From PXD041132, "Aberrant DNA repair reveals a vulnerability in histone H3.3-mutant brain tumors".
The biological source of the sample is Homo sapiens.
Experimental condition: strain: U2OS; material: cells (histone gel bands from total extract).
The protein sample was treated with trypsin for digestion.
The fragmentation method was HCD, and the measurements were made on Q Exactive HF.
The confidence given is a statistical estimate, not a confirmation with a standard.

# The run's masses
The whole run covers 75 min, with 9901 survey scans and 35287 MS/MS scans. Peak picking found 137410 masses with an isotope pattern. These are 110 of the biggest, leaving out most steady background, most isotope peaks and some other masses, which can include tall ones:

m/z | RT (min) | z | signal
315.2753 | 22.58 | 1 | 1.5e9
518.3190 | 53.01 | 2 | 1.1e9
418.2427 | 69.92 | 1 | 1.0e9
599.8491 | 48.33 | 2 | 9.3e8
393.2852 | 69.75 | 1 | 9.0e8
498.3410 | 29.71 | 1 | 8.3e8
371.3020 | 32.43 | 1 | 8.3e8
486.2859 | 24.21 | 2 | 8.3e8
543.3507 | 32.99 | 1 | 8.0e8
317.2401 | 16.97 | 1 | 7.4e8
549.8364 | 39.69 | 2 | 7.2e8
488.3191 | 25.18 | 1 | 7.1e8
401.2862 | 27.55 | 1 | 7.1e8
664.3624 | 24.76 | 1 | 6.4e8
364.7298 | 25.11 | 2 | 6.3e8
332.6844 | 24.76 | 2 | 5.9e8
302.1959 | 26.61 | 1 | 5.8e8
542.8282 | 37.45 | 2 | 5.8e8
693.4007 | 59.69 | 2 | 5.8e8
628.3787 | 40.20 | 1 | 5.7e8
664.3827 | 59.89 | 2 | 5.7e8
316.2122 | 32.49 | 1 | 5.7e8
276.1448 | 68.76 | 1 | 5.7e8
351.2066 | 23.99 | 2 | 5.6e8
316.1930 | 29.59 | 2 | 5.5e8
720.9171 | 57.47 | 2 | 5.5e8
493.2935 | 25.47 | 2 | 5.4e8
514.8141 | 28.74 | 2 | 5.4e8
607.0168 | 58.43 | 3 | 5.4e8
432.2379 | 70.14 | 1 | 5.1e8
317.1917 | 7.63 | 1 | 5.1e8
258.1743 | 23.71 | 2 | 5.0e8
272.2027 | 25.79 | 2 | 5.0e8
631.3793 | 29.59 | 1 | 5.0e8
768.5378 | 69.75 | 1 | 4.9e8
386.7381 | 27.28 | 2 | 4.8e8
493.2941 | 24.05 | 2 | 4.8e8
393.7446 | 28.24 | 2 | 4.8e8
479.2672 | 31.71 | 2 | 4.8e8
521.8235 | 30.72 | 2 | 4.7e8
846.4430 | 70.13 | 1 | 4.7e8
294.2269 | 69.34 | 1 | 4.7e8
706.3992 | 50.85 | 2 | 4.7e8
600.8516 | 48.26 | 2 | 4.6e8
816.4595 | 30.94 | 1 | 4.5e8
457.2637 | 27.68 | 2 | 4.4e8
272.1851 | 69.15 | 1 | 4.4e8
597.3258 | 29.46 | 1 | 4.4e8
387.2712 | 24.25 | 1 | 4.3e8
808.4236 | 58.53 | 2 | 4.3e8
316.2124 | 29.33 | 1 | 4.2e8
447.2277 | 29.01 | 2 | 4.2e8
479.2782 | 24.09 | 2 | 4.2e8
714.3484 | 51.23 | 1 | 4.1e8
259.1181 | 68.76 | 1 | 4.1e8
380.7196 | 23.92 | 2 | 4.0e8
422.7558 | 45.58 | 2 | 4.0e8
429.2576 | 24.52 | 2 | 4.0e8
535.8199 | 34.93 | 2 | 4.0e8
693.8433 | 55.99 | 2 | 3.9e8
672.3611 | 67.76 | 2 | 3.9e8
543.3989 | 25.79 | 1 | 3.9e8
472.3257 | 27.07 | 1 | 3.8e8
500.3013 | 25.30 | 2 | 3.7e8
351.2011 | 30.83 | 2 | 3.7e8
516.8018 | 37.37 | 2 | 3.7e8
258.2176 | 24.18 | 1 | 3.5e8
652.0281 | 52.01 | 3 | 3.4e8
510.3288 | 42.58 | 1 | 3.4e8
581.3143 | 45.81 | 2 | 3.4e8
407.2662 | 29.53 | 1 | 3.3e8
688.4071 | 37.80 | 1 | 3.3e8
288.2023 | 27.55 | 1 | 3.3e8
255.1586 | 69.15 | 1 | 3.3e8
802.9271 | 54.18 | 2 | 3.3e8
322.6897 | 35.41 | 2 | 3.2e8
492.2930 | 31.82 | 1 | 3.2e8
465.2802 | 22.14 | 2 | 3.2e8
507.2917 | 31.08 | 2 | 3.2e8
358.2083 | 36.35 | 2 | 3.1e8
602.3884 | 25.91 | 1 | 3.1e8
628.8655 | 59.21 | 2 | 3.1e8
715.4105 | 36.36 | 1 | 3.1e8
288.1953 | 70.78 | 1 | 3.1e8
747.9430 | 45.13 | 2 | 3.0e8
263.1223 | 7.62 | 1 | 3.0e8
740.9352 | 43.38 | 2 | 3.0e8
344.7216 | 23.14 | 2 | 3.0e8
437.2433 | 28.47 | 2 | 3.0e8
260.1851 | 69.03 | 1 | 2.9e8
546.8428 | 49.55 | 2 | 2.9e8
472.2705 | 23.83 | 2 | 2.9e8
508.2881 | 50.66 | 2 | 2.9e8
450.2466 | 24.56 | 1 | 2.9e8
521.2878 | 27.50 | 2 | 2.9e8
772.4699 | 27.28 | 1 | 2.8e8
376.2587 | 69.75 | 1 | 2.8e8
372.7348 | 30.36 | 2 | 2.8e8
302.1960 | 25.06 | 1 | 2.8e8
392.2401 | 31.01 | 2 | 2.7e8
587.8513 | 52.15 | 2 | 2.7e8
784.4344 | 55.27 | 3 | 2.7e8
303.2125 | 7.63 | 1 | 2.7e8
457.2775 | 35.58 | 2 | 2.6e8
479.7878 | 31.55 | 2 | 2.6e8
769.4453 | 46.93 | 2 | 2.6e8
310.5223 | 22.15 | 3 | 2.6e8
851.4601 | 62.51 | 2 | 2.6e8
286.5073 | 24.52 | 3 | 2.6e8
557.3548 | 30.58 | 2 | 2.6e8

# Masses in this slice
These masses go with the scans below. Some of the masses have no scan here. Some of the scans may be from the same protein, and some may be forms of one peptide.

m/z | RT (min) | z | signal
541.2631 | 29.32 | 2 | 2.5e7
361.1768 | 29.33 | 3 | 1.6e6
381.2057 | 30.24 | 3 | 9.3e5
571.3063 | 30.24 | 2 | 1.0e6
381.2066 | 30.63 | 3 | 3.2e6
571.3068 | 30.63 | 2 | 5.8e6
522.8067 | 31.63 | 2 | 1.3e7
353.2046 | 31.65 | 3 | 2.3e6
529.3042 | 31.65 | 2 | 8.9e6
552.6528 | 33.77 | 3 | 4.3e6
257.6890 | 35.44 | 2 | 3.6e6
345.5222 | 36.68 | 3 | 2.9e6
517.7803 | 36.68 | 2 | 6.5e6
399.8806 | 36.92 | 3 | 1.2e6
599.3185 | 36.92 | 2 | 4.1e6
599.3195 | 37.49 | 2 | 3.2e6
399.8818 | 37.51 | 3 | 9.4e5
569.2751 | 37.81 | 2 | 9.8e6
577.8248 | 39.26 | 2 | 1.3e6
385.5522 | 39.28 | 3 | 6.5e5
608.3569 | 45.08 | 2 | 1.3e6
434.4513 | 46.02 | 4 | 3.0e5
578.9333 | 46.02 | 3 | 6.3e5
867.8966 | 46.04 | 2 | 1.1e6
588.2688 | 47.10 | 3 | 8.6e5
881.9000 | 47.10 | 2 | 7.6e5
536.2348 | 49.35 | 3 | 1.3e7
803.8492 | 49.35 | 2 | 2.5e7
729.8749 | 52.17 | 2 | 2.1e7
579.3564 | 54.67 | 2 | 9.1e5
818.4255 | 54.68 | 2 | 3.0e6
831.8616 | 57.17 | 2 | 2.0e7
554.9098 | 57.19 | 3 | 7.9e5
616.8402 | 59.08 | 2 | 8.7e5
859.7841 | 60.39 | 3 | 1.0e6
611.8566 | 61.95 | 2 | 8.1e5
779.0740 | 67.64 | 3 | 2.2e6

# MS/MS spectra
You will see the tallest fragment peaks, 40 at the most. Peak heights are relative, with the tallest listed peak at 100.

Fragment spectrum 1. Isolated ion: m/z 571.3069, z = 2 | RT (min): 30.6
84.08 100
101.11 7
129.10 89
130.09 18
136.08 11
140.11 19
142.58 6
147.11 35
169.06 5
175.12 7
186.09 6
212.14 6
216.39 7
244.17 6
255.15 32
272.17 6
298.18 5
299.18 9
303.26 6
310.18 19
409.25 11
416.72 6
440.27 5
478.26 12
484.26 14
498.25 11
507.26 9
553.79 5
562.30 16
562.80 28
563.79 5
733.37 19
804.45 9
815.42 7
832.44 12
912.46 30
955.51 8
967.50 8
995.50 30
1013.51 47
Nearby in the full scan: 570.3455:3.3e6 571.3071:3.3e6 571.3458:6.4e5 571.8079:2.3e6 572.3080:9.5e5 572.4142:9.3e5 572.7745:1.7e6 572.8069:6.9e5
Matches: {"KTTMRDVYK": "99%"}
Peak labels:
- 84.08: imm(K-NH3)
- 101.11: a1
- 129.10: y1-H2O
- 130.09: y1-NH3
- 136.08: imm(Y)
- 147.11: y1
- 212.14: b2-H2O
- 310.18: y2
- 409.25: y3
- 416.72: b7++
- 498.25: b8++
- 507.26: y8++
- 562.30: precursor-H2O++
- 562.80: precursor-NH3++
- 733.37: b6
- 815.42: b7-NH3
- 832.44: b7
- 912.46: y7
- 967.50: a8
- 995.50: b8
- 1013.51: y8

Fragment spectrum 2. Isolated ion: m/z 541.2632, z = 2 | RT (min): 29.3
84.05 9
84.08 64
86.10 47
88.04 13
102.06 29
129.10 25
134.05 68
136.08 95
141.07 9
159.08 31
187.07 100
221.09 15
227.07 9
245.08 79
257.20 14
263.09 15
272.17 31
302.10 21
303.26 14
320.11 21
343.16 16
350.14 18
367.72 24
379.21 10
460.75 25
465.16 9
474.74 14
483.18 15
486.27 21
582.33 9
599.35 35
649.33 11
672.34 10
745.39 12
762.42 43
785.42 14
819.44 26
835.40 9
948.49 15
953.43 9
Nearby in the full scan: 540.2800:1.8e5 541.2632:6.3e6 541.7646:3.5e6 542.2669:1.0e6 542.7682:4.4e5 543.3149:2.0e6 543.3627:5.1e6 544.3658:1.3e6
Matches: {"KKNDIYGED": "99%"}
Peak labels:
- 84.05: imm(E-H2O)
- 84.08: imm(K-NH3)
- 86.10: imm(L/I)
- 88.04: imm(D)
- 102.06: imm(E)
- 134.05: y1
- 136.08: imm(Y)
- 159.08: int. GE-CO
- 187.07: int. GE
- 221.09: int. YG
- 245.08: y2-H2O
- 257.20: b2
- 263.09: y2
- 302.10: y3-H2O
- 320.11: y3
- 343.16: int. NDI
- 350.14: int. YGE
- 465.16: y4-H2O
- 474.74: b8++
- 483.18: y4
- 486.27: b4
- 582.33: b5-NH3
- 599.35: b5
- 745.39: b6-NH3
- 762.42: b6
- 819.44: b7
- 948.49: b8
- 953.43: y8

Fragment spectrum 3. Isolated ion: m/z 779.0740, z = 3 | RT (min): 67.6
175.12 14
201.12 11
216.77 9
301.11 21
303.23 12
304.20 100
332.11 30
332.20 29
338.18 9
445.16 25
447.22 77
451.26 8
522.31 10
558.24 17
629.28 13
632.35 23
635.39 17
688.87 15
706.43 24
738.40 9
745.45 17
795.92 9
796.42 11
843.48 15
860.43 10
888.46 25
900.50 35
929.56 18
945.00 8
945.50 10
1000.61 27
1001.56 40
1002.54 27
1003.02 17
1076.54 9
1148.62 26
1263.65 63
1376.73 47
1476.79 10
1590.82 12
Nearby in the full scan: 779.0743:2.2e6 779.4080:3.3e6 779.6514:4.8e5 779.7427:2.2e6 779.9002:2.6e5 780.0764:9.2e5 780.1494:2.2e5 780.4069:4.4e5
Matches: {"K(prop)FDLGQDVIDFTGHALALYR": "85%", "(prop)-KFDLGQDVIDFTGHALALYR": "5%"}
Positional isomers that this scan does not fully resolve.
Peak labels (top candidate):
- 175.12: y1
- 301.11: int. GQD
- 304.20: a2
- 332.20: b2
- 338.18: y2
- 447.22: b3
- 451.26: y3
- 522.31: y4
- 635.39: y5
- 688.87: y12++
- 706.43: y6
- 738.40: y13++
- 795.92: y14++
- 796.42: y14++ isotope
- 843.48: y7
- 860.43: b7
- 888.46: y16++
- 900.50: y8
- 945.00: y17++
- 945.50: y17++ isotope
- 1001.56: y9
- 1148.62: y10
- 1263.65: y11
- 1376.73: y12
- 1590.82: y14

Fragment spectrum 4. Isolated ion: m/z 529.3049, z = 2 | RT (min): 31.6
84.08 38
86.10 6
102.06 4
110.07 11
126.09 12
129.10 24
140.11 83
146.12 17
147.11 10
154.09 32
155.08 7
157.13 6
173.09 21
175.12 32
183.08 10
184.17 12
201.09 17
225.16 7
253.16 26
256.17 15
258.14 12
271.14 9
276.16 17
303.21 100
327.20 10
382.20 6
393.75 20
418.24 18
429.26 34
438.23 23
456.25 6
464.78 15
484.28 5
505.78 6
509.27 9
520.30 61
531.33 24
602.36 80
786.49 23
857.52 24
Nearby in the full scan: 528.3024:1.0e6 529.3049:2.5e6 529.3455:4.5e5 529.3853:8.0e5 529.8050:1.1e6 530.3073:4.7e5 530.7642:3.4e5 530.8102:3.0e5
Matches: {"EAAK(prop)ALDKR": "90%"}
Peak labels:
- 84.08: imm(K-NH3)
- 86.10: imm(L/I)
- 102.06: a1
- 173.09: a2
- 175.12: y1
- 183.08: b2-H2O
- 201.09: b2
- 256.17: int. AK(prop)
- 303.21: y2
- 327.20: int. AAK(prop)
- 393.75: y6++
- 418.24: y3
- 429.26: y7++
- 438.23: b4-H2O
- 456.25: b4
- 464.78: y8++
- 484.28: int. K(prop)ALD
- 509.27: b5-H2O
- 520.30: precursor-H2O++
- 531.33: y4
- 602.36: y5
- 786.49: y6
- 857.52: y7

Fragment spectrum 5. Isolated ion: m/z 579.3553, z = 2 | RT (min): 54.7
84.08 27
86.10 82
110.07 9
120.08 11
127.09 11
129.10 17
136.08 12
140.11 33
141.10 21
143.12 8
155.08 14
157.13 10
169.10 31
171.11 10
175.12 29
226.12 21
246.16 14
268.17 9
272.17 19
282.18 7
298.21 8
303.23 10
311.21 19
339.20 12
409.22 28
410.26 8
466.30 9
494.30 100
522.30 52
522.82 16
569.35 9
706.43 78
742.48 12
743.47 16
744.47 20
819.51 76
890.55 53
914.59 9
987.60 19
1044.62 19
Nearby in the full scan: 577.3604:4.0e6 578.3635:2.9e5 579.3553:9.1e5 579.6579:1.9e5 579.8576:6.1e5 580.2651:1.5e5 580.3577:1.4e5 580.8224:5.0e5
Matches: {"LGPALK(prop)IYAR": "90%"}
Peak labels:
- 86.10: imm(L/I)
- 127.09: int. GP-CO
- 136.08: imm(Y)
- 141.10: int. PA-CO
- 143.12: a2
- 155.08: int. GP
- 169.10: int. PA
- 171.11: b2
- 175.12: y1
- 226.12: int. GPA
- 246.16: y2
- 268.17: b3
- 282.18: int. PAL
- 298.21: int. LK(prop)
- 311.21: a4
- 339.20: b4
- 409.22: y3
- 410.26: y6++
- 466.30: int. PALK(prop)
- 494.30: y8++
- 522.30: y4
- 522.82: y9++
- 706.43: y5
- 819.51: y6
- 890.55: y7
- 987.60: y8
- 1044.62: y9

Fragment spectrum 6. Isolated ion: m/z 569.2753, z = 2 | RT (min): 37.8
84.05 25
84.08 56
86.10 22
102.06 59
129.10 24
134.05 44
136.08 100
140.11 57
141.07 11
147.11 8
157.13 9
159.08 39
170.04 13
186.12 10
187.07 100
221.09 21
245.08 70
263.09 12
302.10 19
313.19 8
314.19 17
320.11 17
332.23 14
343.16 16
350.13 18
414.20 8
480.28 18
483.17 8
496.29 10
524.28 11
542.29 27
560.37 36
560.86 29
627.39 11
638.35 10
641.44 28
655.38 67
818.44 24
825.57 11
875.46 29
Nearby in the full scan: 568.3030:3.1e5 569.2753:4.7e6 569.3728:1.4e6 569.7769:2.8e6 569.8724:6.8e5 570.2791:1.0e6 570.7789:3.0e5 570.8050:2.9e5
Against scan 2, the neutral mass is about 56.02 Da heavier. Shared peaks include scan 2's y1, y2, y3 and y4. Moved by the same mass: scan 2's b4 to 542.29, b5 to 655.38, b6 to 818.44, b7 to 875.46.
Matches: {"KK(prop)NDIYGED": "85%"}
Peak labels:
- 84.05: imm(E-H2O)
- 84.08: imm(K-NH3)
- 86.10: imm(L/I)
- 102.06: imm(E)
- 134.05: y1
- 136.08: imm(Y)
- 159.08: int. GE-CO
- 187.07: int. GE
- 221.09: int. YG
- 245.08: y2-H2O
- 263.09: y2
- 302.10: y3-H2O
- 320.11: y3
- 343.16: int. NDI
- 350.13: int. YGE
- 414.20: int. K(prop)ND
- 483.17: y4
- 524.28: b4-H2O
- 542.29: b4
- 627.39: a5
- 638.35: b5-NH3
- 655.38: b5
- 818.44: b6
- 875.46: b7

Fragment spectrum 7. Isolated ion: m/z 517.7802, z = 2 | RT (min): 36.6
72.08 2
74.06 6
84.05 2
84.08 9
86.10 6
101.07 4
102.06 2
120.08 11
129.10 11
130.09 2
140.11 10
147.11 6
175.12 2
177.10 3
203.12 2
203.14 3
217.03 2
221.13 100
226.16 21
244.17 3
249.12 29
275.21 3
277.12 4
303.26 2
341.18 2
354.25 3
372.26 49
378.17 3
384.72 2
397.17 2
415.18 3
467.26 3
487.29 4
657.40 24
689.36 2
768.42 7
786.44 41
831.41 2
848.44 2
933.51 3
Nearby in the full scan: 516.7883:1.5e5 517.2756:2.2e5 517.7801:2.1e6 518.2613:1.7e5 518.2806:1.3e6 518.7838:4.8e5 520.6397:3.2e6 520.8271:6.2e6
Matches: {"TFEGIDPKK": "99%"}
Peak labels:
- 74.06: a1
- 84.05: imm(E-H2O)
- 84.08: imm(K-NH3)
- 86.10: imm(L/I)
- 102.06: imm(E)
- 120.08: imm(F)
- 129.10: y1-H2O
- 130.09: y1-NH3
- 147.11: y1
- 221.13: a2
- 226.16: int. PK
- 249.12: b2
- 275.21: y2
- 277.12: int. FE
- 341.18: int. DPK
- 354.25: y3-H2O
- 372.26: y3
- 378.17: b3
- 384.72: y7-H2O++
- 415.18: int. EGID
- 467.26: y8++
- 487.29: y4
- 657.40: y6
- 768.42: y7-H2O
- 786.44: y7
- 933.51: y8

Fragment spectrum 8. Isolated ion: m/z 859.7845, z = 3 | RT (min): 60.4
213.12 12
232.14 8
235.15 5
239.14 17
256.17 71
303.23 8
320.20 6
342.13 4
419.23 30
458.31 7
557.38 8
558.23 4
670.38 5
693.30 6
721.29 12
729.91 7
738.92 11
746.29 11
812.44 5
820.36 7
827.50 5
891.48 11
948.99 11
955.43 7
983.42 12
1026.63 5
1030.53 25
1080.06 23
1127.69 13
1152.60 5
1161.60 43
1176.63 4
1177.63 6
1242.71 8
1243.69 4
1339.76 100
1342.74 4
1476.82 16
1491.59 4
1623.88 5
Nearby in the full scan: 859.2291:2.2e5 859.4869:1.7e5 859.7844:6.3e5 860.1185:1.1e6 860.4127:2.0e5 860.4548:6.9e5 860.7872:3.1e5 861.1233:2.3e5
Matches: {"AK(prop)YVYDSAFHPDTGEK(prop)VVLIGR": "90%"}
Peak labels:
- 232.14: y2
- 239.14: b2-NH3
- 256.17: b2
- 419.23: b3
- 458.31: y4
- 557.38: y5
- 670.38: y12++
- 729.91: y13-H2O++
- 738.92: y13++
- 812.44: y14++
- 891.48: y16++
- 948.99: y17++
- 1026.63: y9
- 1030.53: y18++
- 1080.06: y19++
- 1127.69: y10
- 1152.60: y20-H2O++
- 1161.60: y20++
- 1242.71: y11
- 1339.76: y12
- 1476.82: y13
- 1623.88: y14

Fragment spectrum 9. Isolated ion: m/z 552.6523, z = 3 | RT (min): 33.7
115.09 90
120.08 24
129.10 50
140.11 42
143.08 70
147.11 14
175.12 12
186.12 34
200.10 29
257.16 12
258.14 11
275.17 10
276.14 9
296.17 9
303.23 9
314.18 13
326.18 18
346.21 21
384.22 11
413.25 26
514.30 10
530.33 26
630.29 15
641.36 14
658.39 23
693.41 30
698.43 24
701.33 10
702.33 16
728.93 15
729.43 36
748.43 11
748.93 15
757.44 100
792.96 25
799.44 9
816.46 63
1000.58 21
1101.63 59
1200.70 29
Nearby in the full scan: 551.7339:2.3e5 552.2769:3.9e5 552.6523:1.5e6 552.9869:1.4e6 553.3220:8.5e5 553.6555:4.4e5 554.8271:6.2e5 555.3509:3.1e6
Matches: none found

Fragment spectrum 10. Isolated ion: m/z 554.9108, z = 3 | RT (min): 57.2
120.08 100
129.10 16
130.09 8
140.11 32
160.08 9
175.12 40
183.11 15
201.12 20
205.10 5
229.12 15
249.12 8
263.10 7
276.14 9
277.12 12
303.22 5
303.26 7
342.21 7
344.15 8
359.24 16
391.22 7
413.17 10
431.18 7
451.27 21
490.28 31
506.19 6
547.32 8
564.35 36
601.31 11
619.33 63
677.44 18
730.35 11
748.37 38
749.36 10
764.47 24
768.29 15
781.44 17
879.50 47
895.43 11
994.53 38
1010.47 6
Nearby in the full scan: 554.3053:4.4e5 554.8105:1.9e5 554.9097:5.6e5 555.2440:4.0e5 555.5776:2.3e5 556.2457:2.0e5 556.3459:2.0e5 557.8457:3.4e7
Matches: {"MTGSEFDFEEMK(prop)R": "90%"}
Peak labels:
- 120.08: imm(F)
- 175.12: y1
- 205.10: a2
- 249.12: int. EF-CO
- 263.10: int. FD
- 277.12: int. EF
- 342.21: y2-NH3
- 359.24: y2
- 490.28: y3
- 506.19: b5
- 601.31: y4-H2O
- 619.33: y4
- 730.35: y5-H2O
- 748.37: y5
- 768.29: b7
- 895.43: y6
- 1010.47: y7

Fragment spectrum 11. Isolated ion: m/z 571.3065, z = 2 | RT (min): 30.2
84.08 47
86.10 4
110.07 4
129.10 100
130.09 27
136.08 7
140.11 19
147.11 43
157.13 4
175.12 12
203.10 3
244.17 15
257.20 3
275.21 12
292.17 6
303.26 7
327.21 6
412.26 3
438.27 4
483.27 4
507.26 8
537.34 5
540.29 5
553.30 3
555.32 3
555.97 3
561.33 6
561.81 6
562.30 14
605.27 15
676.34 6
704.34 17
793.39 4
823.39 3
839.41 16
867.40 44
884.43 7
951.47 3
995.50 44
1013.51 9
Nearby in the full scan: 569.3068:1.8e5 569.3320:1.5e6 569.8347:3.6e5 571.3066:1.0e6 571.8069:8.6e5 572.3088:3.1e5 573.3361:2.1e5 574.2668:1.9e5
Matches: {"TTMRDVYKK": "99%"}
Peak labels:
- 84.08: imm(K-NH3)
- 129.10: y1-H2O
- 130.09: y1-NH3
- 136.08: imm(Y)
- 147.11: y1
- 203.10: b2
- 257.20: y2-H2O
- 275.21: y2
- 292.17: int. YK
- 438.27: y3
- 537.34: y4
- 562.30: precursor-H2O++
- 605.27: b5
- 676.34: a6
- 704.34: b6
- 839.41: a7
- 867.40: b7
- 995.50: b8

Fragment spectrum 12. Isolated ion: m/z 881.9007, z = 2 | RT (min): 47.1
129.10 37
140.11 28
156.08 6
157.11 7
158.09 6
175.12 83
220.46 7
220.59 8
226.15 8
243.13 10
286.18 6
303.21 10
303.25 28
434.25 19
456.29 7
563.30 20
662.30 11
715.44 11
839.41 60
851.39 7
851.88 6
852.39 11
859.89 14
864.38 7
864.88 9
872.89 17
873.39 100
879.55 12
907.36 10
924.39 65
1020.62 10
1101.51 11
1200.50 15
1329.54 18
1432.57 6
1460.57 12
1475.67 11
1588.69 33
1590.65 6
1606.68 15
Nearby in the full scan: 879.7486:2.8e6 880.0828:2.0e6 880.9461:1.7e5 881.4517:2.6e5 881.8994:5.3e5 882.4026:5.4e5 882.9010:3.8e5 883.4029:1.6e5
Matches: {"RMTGSEFDFEEMKR": "99%"}
Peak labels:
- 157.11: y1-H2O
- 158.09: y1-NH3
- 175.12: y1
- 286.18: y2-NH3
- 303.21: y2
- 434.25: y3
- 563.30: y4
- 662.30: b6
- 839.41: y6
- 872.89: precursor-H2O++
- 873.39: precursor-NH3++
- 907.36: b8-NH3
- 924.39: b8
- 1101.51: y8
- 1200.50: b10
- 1329.54: b11
- 1460.57: b12
- 1475.67: y12
- 1588.69: b13
- 1606.68: y13

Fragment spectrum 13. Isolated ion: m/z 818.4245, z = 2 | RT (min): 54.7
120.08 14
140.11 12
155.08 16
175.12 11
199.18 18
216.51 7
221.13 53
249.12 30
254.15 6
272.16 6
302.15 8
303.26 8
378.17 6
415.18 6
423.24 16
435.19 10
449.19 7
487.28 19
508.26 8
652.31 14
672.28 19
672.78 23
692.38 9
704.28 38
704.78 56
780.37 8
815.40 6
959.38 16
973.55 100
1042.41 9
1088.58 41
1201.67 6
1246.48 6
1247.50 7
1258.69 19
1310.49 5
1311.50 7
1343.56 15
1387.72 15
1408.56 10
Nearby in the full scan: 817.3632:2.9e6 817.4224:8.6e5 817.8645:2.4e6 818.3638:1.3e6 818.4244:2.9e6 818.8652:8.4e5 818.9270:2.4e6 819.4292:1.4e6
Compared with scan 7, this peptide measures about 601.29 Da heavier. Recurring here: that scan's b2 and b3. Shifted by that mass: scan 7's y3 to 973.55 (y7 here), y4 to 1088.58 (y8 here), y6 to 1258.69 (y10 here), y7 to 1387.72 (y11 here).
Matches: {"TFEGIDPK(prop)K(prop)TTMR": "90%"}
Peak labels:
- 120.08: imm(F)
- 175.12: y1
- 221.13: a2
- 249.12: b2
- 378.17: b3
- 415.18: int. EGID
- 435.19: b4
- 487.28: y7++
- 508.26: y4
- 692.38: y5
- 973.55: y7
- 1088.58: y8
- 1201.67: y9
- 1258.69: y10
- 1387.72: y11

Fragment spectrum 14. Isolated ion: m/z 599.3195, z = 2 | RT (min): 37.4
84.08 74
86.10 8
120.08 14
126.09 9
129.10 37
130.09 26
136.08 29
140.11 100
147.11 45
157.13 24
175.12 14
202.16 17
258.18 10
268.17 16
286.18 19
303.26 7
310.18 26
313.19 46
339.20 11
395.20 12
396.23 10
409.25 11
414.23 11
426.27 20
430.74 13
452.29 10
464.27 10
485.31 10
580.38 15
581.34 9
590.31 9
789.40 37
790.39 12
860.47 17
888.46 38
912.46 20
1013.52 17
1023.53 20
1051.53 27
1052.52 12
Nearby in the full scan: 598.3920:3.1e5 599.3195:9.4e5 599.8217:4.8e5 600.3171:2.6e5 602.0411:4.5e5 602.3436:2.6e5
Against scan 1, the neutral mass is about 56.03 Da heavier. Shared peaks include scan 1's y1, y2, y3, y7 and y8. Moved by the same mass: that scan's b6 to 789.40, b7 to 888.46, b8 to 1051.53.
Matches: {"K(prop)TTMRDVYK": "90%"}
Peak labels:
- 84.08: imm(K-NH3)
- 129.10: y1-H2O
- 130.09: y1-NH3
- 136.08: imm(Y)
- 147.11: y1
- 157.13: a1
- 258.18: a2
- 268.17: b2-H2O
- 286.18: b2
- 310.18: y2
- 395.20: b6++
- 409.25: y3
- 590.31: precursor-H2O++
- 789.40: b6
- 860.47: a7
- 888.46: b7
- 912.46: y7
- 1013.52: y8
- 1023.53: a8
- 1051.53: b8

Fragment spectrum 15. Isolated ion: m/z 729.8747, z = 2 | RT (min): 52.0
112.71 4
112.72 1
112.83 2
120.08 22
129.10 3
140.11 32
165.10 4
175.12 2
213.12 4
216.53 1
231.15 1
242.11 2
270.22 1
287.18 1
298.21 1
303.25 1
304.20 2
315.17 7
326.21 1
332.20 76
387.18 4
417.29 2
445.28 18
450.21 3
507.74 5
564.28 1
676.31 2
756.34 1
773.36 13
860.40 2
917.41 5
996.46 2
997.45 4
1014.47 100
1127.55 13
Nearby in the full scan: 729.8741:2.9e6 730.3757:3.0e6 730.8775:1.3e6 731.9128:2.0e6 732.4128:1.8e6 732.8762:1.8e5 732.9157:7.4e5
Matches: {"FK(prop)IPGSPPESMGR": "90%"}
Peak labels:
- 120.08: imm(F)
- 175.12: y1
- 242.11: int. PGS
- 270.22: int. K(prop)I-CO
- 298.21: int. K(prop)I
- 304.20: a2
- 315.17: b2-NH3
- 332.20: b2
- 387.18: y7++
- 417.29: a3
- 445.28: b3
- 450.21: y4
- 507.74: y10++
- 564.28: y11++
- 676.31: y6
- 756.34: y7-NH3
- 773.36: y7
- 860.40: y8
- 917.41: y9
- 996.46: y10-H2O
- 997.45: y10-NH3
- 1014.47: y10
- 1127.55: y11

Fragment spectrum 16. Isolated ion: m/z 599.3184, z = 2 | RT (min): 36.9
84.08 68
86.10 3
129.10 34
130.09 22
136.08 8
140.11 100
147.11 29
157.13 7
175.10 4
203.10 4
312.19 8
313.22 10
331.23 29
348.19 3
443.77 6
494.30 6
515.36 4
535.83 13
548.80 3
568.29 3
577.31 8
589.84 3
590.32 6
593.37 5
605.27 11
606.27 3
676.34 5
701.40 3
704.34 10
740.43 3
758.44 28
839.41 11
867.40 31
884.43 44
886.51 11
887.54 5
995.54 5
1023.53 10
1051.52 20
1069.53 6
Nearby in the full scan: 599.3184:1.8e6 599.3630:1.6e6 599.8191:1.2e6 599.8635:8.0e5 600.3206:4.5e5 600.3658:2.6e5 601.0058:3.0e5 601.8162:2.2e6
Compared with scan 11, the neutral mass is about 56.02 Da heavier. The peaks in common include scan 11's b2, b5, b6, b7 and y1. Shifted by that mass: scan 11's b8 to 1051.52, y2 to 331.23, y3 to 494.30, y4 to 593.37.
Matches: {"TTMRDVYK(prop)K": "90%"}
Peak labels:
- 84.08: imm(K-NH3)
- 129.10: y1-H2O
- 130.09: y1-NH3
- 136.08: imm(Y)
- 147.11: y1
- 203.10: b2
- 313.22: y2-H2O
- 331.23: y2
- 494.30: y3
- 548.80: y8++
- 590.32: precursor-H2O++
- 593.37: y4
- 605.27: b5
- 676.34: a6
- 704.34: b6
- 839.41: a7
- 867.40: b7
- 995.54: y7
- 1023.53: a8
- 1051.52: b8

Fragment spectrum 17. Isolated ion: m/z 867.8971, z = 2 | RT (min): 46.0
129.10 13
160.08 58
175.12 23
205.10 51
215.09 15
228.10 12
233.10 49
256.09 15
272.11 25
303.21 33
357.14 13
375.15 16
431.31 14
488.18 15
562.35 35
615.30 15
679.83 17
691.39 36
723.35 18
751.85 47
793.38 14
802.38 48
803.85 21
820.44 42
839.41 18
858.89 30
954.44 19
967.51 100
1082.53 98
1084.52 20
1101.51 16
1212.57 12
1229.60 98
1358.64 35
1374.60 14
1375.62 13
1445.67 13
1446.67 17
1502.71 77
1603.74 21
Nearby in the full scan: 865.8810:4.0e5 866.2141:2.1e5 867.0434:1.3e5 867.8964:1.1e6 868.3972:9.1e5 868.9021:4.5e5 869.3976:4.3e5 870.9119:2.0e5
Relative to scan 10, this peptide measures about 72.07 Da heavier. Moved by the same mass: that scan's y2 to 431.31 (y3 here), y3 to 562.35 (y4 here), y4 to 691.39 (y5 here), y5 to 820.44 (y6 here), y6 to 967.51 (y7 here).
Matches: {"MTGSEFDFEEMKRK": "99%"}
Peak labels:
- 129.10: y1-H2O
- 205.10: a2
- 215.09: b2-H2O
- 233.10: b2
- 272.11: b3-H2O
- 303.21: y2
- 375.15: int. TGSE
- 431.31: y3
- 488.18: b5-H2O
- 562.35: y4
- 615.30: y9++
- 679.83: y10++
- 691.39: y5
- 723.35: y11++
- 751.85: y12++
- 793.38: y13-H2O++
- 802.38: y13++
- 820.44: y6
- 858.89: precursor-H2O++
- 967.51: y7
- 1082.53: y8
- 1212.57: y9-NH3
- 1229.60: y9
- 1358.64: y10
- 1445.67: y11
- 1446.67: y11 isotope
- 1502.71: y12
- 1603.74: y13

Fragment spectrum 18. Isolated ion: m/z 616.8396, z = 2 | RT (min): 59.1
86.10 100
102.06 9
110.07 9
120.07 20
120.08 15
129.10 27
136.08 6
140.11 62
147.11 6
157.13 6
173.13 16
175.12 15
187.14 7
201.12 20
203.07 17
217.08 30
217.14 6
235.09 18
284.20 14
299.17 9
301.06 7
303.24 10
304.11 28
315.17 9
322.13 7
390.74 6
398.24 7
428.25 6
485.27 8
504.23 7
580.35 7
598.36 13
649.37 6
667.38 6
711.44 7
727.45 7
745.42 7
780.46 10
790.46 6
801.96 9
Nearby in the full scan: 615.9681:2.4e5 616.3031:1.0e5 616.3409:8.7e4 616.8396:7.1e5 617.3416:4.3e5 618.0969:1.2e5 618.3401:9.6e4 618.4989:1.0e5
Matches: {"VK(prop)NSLLSLSDT": "90%"}
Peak labels:
- 86.10: imm(L/I)
- 102.06: y1-H2O
- 120.07: y1
- 173.13: int. SL-CO
- 201.12: int. SL
- 203.07: int. SD
- 217.08: y2-H2O
- 235.09: y2
- 284.20: b2
- 299.17: int. K(prop)N
- 304.11: y3-H2O
- 315.17: int. NSL
- 322.13: y3
- 390.74: b7-H2O++
- 398.24: b3
- 428.25: int. NSLL
- 485.27: b4
- 504.23: y5-H2O
- 580.35: b5-H2O
- 598.36: b5
- 711.44: b6
- 780.46: b7-H2O

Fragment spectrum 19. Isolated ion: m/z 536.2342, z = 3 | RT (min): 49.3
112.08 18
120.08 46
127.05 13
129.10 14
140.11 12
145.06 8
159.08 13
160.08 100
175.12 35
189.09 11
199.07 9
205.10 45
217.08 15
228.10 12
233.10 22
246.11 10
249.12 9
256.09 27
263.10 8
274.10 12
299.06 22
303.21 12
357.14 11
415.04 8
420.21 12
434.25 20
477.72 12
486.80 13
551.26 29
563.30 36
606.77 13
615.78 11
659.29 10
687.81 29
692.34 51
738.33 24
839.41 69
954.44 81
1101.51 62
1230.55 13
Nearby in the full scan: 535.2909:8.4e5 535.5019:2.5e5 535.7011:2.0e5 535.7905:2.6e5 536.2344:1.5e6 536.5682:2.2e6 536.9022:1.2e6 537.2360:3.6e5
Against scan 10, this peptide measures about 56.03 Da lighter. Recurring here: that scan's y1. Moved by the same mass: scan 10's y2 to 303.21, y3 to 434.25, y4 to 563.30, y5 to 692.34, y6 to 839.41.
Matches: {"MTGSEFDFEEMKR": "99%"}
Peak labels:
- 120.08: imm(F)
- 127.05: int. GS-H2O
- 145.06: int. GS
- 159.08: int. TG
- 175.12: y1
- 189.09: int. SE-CO
- 199.07: int. SE-H2O
- 205.10: a2
- 217.08: int. SE
- 228.10: int. TGS-H2O
- 233.10: b2
- 246.11: int. TGS
- 256.09: int. GSE-H2O
- 263.10: int. FD
- 274.10: int. GSE
- 303.21: y2
- 420.21: y6++
- 434.25: y3
- 477.72: y7++
- 551.26: y8++
- 563.30: y4
- 606.77: y9-H2O++
- 615.78: y9++
- 659.29: y10++
- 687.81: y11++
- 692.34: y5
- 738.33: y12++
- 839.41: y6
- 954.44: y7
- 1101.51: y8
- 1230.55: y9

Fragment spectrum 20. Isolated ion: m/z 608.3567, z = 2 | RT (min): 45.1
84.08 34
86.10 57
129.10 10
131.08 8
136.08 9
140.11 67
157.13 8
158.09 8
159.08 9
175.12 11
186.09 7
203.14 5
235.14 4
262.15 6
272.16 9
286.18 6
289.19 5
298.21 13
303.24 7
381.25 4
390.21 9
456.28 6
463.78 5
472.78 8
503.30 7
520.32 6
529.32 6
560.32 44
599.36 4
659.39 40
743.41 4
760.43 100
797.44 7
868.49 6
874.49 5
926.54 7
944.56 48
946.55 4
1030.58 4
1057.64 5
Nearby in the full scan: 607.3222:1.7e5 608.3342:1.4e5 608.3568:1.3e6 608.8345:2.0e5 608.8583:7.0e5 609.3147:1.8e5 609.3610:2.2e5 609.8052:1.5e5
Matches: {"SAIK(prop)TVGLQSR": "90%"}
Peak labels:
- 86.10: imm(L/I)
- 131.08: a2
- 158.09: y1-NH3
- 159.08: b2
- 175.12: y1
- 262.15: y2
- 272.16: b3
- 286.18: int. K(prop)T
- 298.21: int. IK(prop)
- 390.21: y3
- 456.28: b4
- 463.78: y8-H2O++
- 472.78: y8++
- 503.30: y4
- 520.32: y9-H2O++
- 529.32: y9++
- 560.32: y5
- 599.36: precursor-H2O++
- 659.39: y6
- 743.41: y7-NH3
- 760.43: y7
- 926.54: y8-H2O
- 944.56: y8
- 1057.64: y9

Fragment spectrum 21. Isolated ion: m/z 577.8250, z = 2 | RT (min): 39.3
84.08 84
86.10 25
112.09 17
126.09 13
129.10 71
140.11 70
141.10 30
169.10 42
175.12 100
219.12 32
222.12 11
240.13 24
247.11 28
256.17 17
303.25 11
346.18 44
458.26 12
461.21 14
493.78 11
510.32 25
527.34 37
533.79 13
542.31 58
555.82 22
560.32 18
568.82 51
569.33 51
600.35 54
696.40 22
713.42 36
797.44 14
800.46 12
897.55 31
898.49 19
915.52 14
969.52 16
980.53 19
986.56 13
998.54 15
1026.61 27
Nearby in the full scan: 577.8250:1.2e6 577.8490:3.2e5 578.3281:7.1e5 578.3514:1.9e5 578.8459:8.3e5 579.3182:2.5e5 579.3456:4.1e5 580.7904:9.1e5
Matches: {"APATTWPVRR": "99%"}
Peak labels:
- 112.09: imm(R-NH3)
- 141.10: a2
- 169.10: b2
- 175.12: y1
- 222.12: b3-H2O
- 240.13: b3
- 458.26: y7++
- 493.78: y8++
- 510.32: y4-NH3
- 527.34: y4
- 533.79: y9-NH3++
- 542.31: y9++
- 568.82: precursor-H2O++
- 569.33: precursor-H2O++ isotope
- 696.40: y5-NH3
- 713.42: y5
- 797.44: y6-NH3
- 898.49: y7-NH3
- 915.52: y7
- 969.52: y8-NH3
- 980.53: b9
- 986.56: y8

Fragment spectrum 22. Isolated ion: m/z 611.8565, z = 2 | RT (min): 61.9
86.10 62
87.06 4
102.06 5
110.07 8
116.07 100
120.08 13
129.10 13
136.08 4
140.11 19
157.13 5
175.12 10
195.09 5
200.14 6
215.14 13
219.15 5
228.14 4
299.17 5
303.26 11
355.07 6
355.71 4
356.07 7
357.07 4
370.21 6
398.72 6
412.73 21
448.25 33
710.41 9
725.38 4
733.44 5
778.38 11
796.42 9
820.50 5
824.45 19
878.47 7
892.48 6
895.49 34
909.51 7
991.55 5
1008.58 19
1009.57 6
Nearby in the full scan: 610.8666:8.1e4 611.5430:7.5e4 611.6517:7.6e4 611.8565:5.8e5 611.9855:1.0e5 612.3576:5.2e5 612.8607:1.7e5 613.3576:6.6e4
Matches: {"VPESIK(prop)NALVP": "90%"}
Peak labels:
- 86.10: imm(L/I)
- 87.06: imm(N)
- 102.06: imm(E)
- 116.07: y1
- 215.14: y2
- 299.17: int. K(prop)N
- 355.71: b6++
- 370.21: int. K(prop)NA
- 412.73: b7++
- 448.25: b8++
- 710.41: b6
- 725.38: int. PESIK(prop)N
- 824.45: b7
- 878.47: b8-NH3
- 895.49: b8
- 991.55: b9-NH3
- 1008.58: b9
- 1009.57: y9-NH3

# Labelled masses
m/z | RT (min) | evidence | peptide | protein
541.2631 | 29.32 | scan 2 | KKNDIYGED | GDI2
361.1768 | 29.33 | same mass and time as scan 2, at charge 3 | KKNDIYGED | GDI2
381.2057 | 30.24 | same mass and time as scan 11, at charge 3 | TTMRDVYKK | GDI2
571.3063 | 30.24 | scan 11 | TTMRDVYKK | GDI2
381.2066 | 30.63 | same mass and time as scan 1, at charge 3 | KTTMRDVYK | GDI2
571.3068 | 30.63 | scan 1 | KTTMRDVYK | GDI2
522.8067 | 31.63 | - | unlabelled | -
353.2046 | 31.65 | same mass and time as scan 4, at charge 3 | EAAK(prop)ALDKR | RPS12
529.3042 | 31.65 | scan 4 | EAAK(prop)ALDKR | RPS12
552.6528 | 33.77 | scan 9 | unlabelled | -
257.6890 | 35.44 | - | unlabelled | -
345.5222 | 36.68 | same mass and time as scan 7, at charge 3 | TFEGIDPKK | GDI2
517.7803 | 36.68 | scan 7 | TFEGIDPKK | GDI2
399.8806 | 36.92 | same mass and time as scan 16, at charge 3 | TTMRDVYK(prop)K | GDI2
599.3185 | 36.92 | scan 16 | TTMRDVYK(prop)K | GDI2
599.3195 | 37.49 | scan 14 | K(prop)TTMRDVYK | GDI2
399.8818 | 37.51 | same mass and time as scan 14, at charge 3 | K(prop)TTMRDVYK | GDI2
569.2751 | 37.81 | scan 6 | KK(prop)NDIYGED | GDI2
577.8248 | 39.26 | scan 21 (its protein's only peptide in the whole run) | APATTWPVRR | ARMCX1 (rests on one peptide)
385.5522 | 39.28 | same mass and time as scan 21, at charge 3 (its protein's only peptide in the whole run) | APATTWPVRR | ARMCX1 (rests on one peptide)
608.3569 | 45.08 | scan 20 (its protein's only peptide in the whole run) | SAIK(prop)TVGLQSR | HSD17B12 (rests on one peptide)
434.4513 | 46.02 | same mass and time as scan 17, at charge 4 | MTGSEFDFEEMKRK | GDI2
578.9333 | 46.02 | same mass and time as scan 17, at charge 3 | MTGSEFDFEEMKRK | GDI2
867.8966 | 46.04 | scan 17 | MTGSEFDFEEMKRK | GDI2
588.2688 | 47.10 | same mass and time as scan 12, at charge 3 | RMTGSEFDFEEMKR | GDI2
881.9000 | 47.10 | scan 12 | RMTGSEFDFEEMKR | GDI2
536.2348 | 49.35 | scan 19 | MTGSEFDFEEMKR | GDI2
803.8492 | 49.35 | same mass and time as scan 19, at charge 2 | MTGSEFDFEEMKR | GDI2
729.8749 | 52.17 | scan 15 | FK(prop)IPGSPPESMGR | GDI2
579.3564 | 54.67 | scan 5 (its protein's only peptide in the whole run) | LGPALK(prop)IYAR | PHC2 (rests on one peptide)
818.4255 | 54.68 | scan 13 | TFEGIDPK(prop)K(prop)TTMR | GDI2
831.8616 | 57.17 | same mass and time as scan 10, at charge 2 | MTGSEFDFEEMK(prop)R | GDI2
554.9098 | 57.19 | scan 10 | MTGSEFDFEEMK(prop)R | GDI2
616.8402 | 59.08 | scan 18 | VK(prop)NSLLSLSDT | EIF3M
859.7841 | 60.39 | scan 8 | AK(prop)YVYDSAFHPDTGEK(prop)VVLIGR | SFXN3
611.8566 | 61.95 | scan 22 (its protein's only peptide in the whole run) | VPESIK(prop)NALVP | BPNT1 (rests on one peptide)
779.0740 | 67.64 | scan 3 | K(prop)FDLGQDVIDFTGHALALYR (site uncertain) | GDI2 (or a close relative)

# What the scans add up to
- Scans 1, 2, 3, 6, 7, 10, 11, 12, 13, 14, 15, 16, 17 and 19: 10 peptides of Rab GDP dissociation inhibitor beta (GDI2, P50395). These scans cover residues 56-68, 157-193 and 423-445 of its 445 residues. 1 of the peptides could also come from a close relative.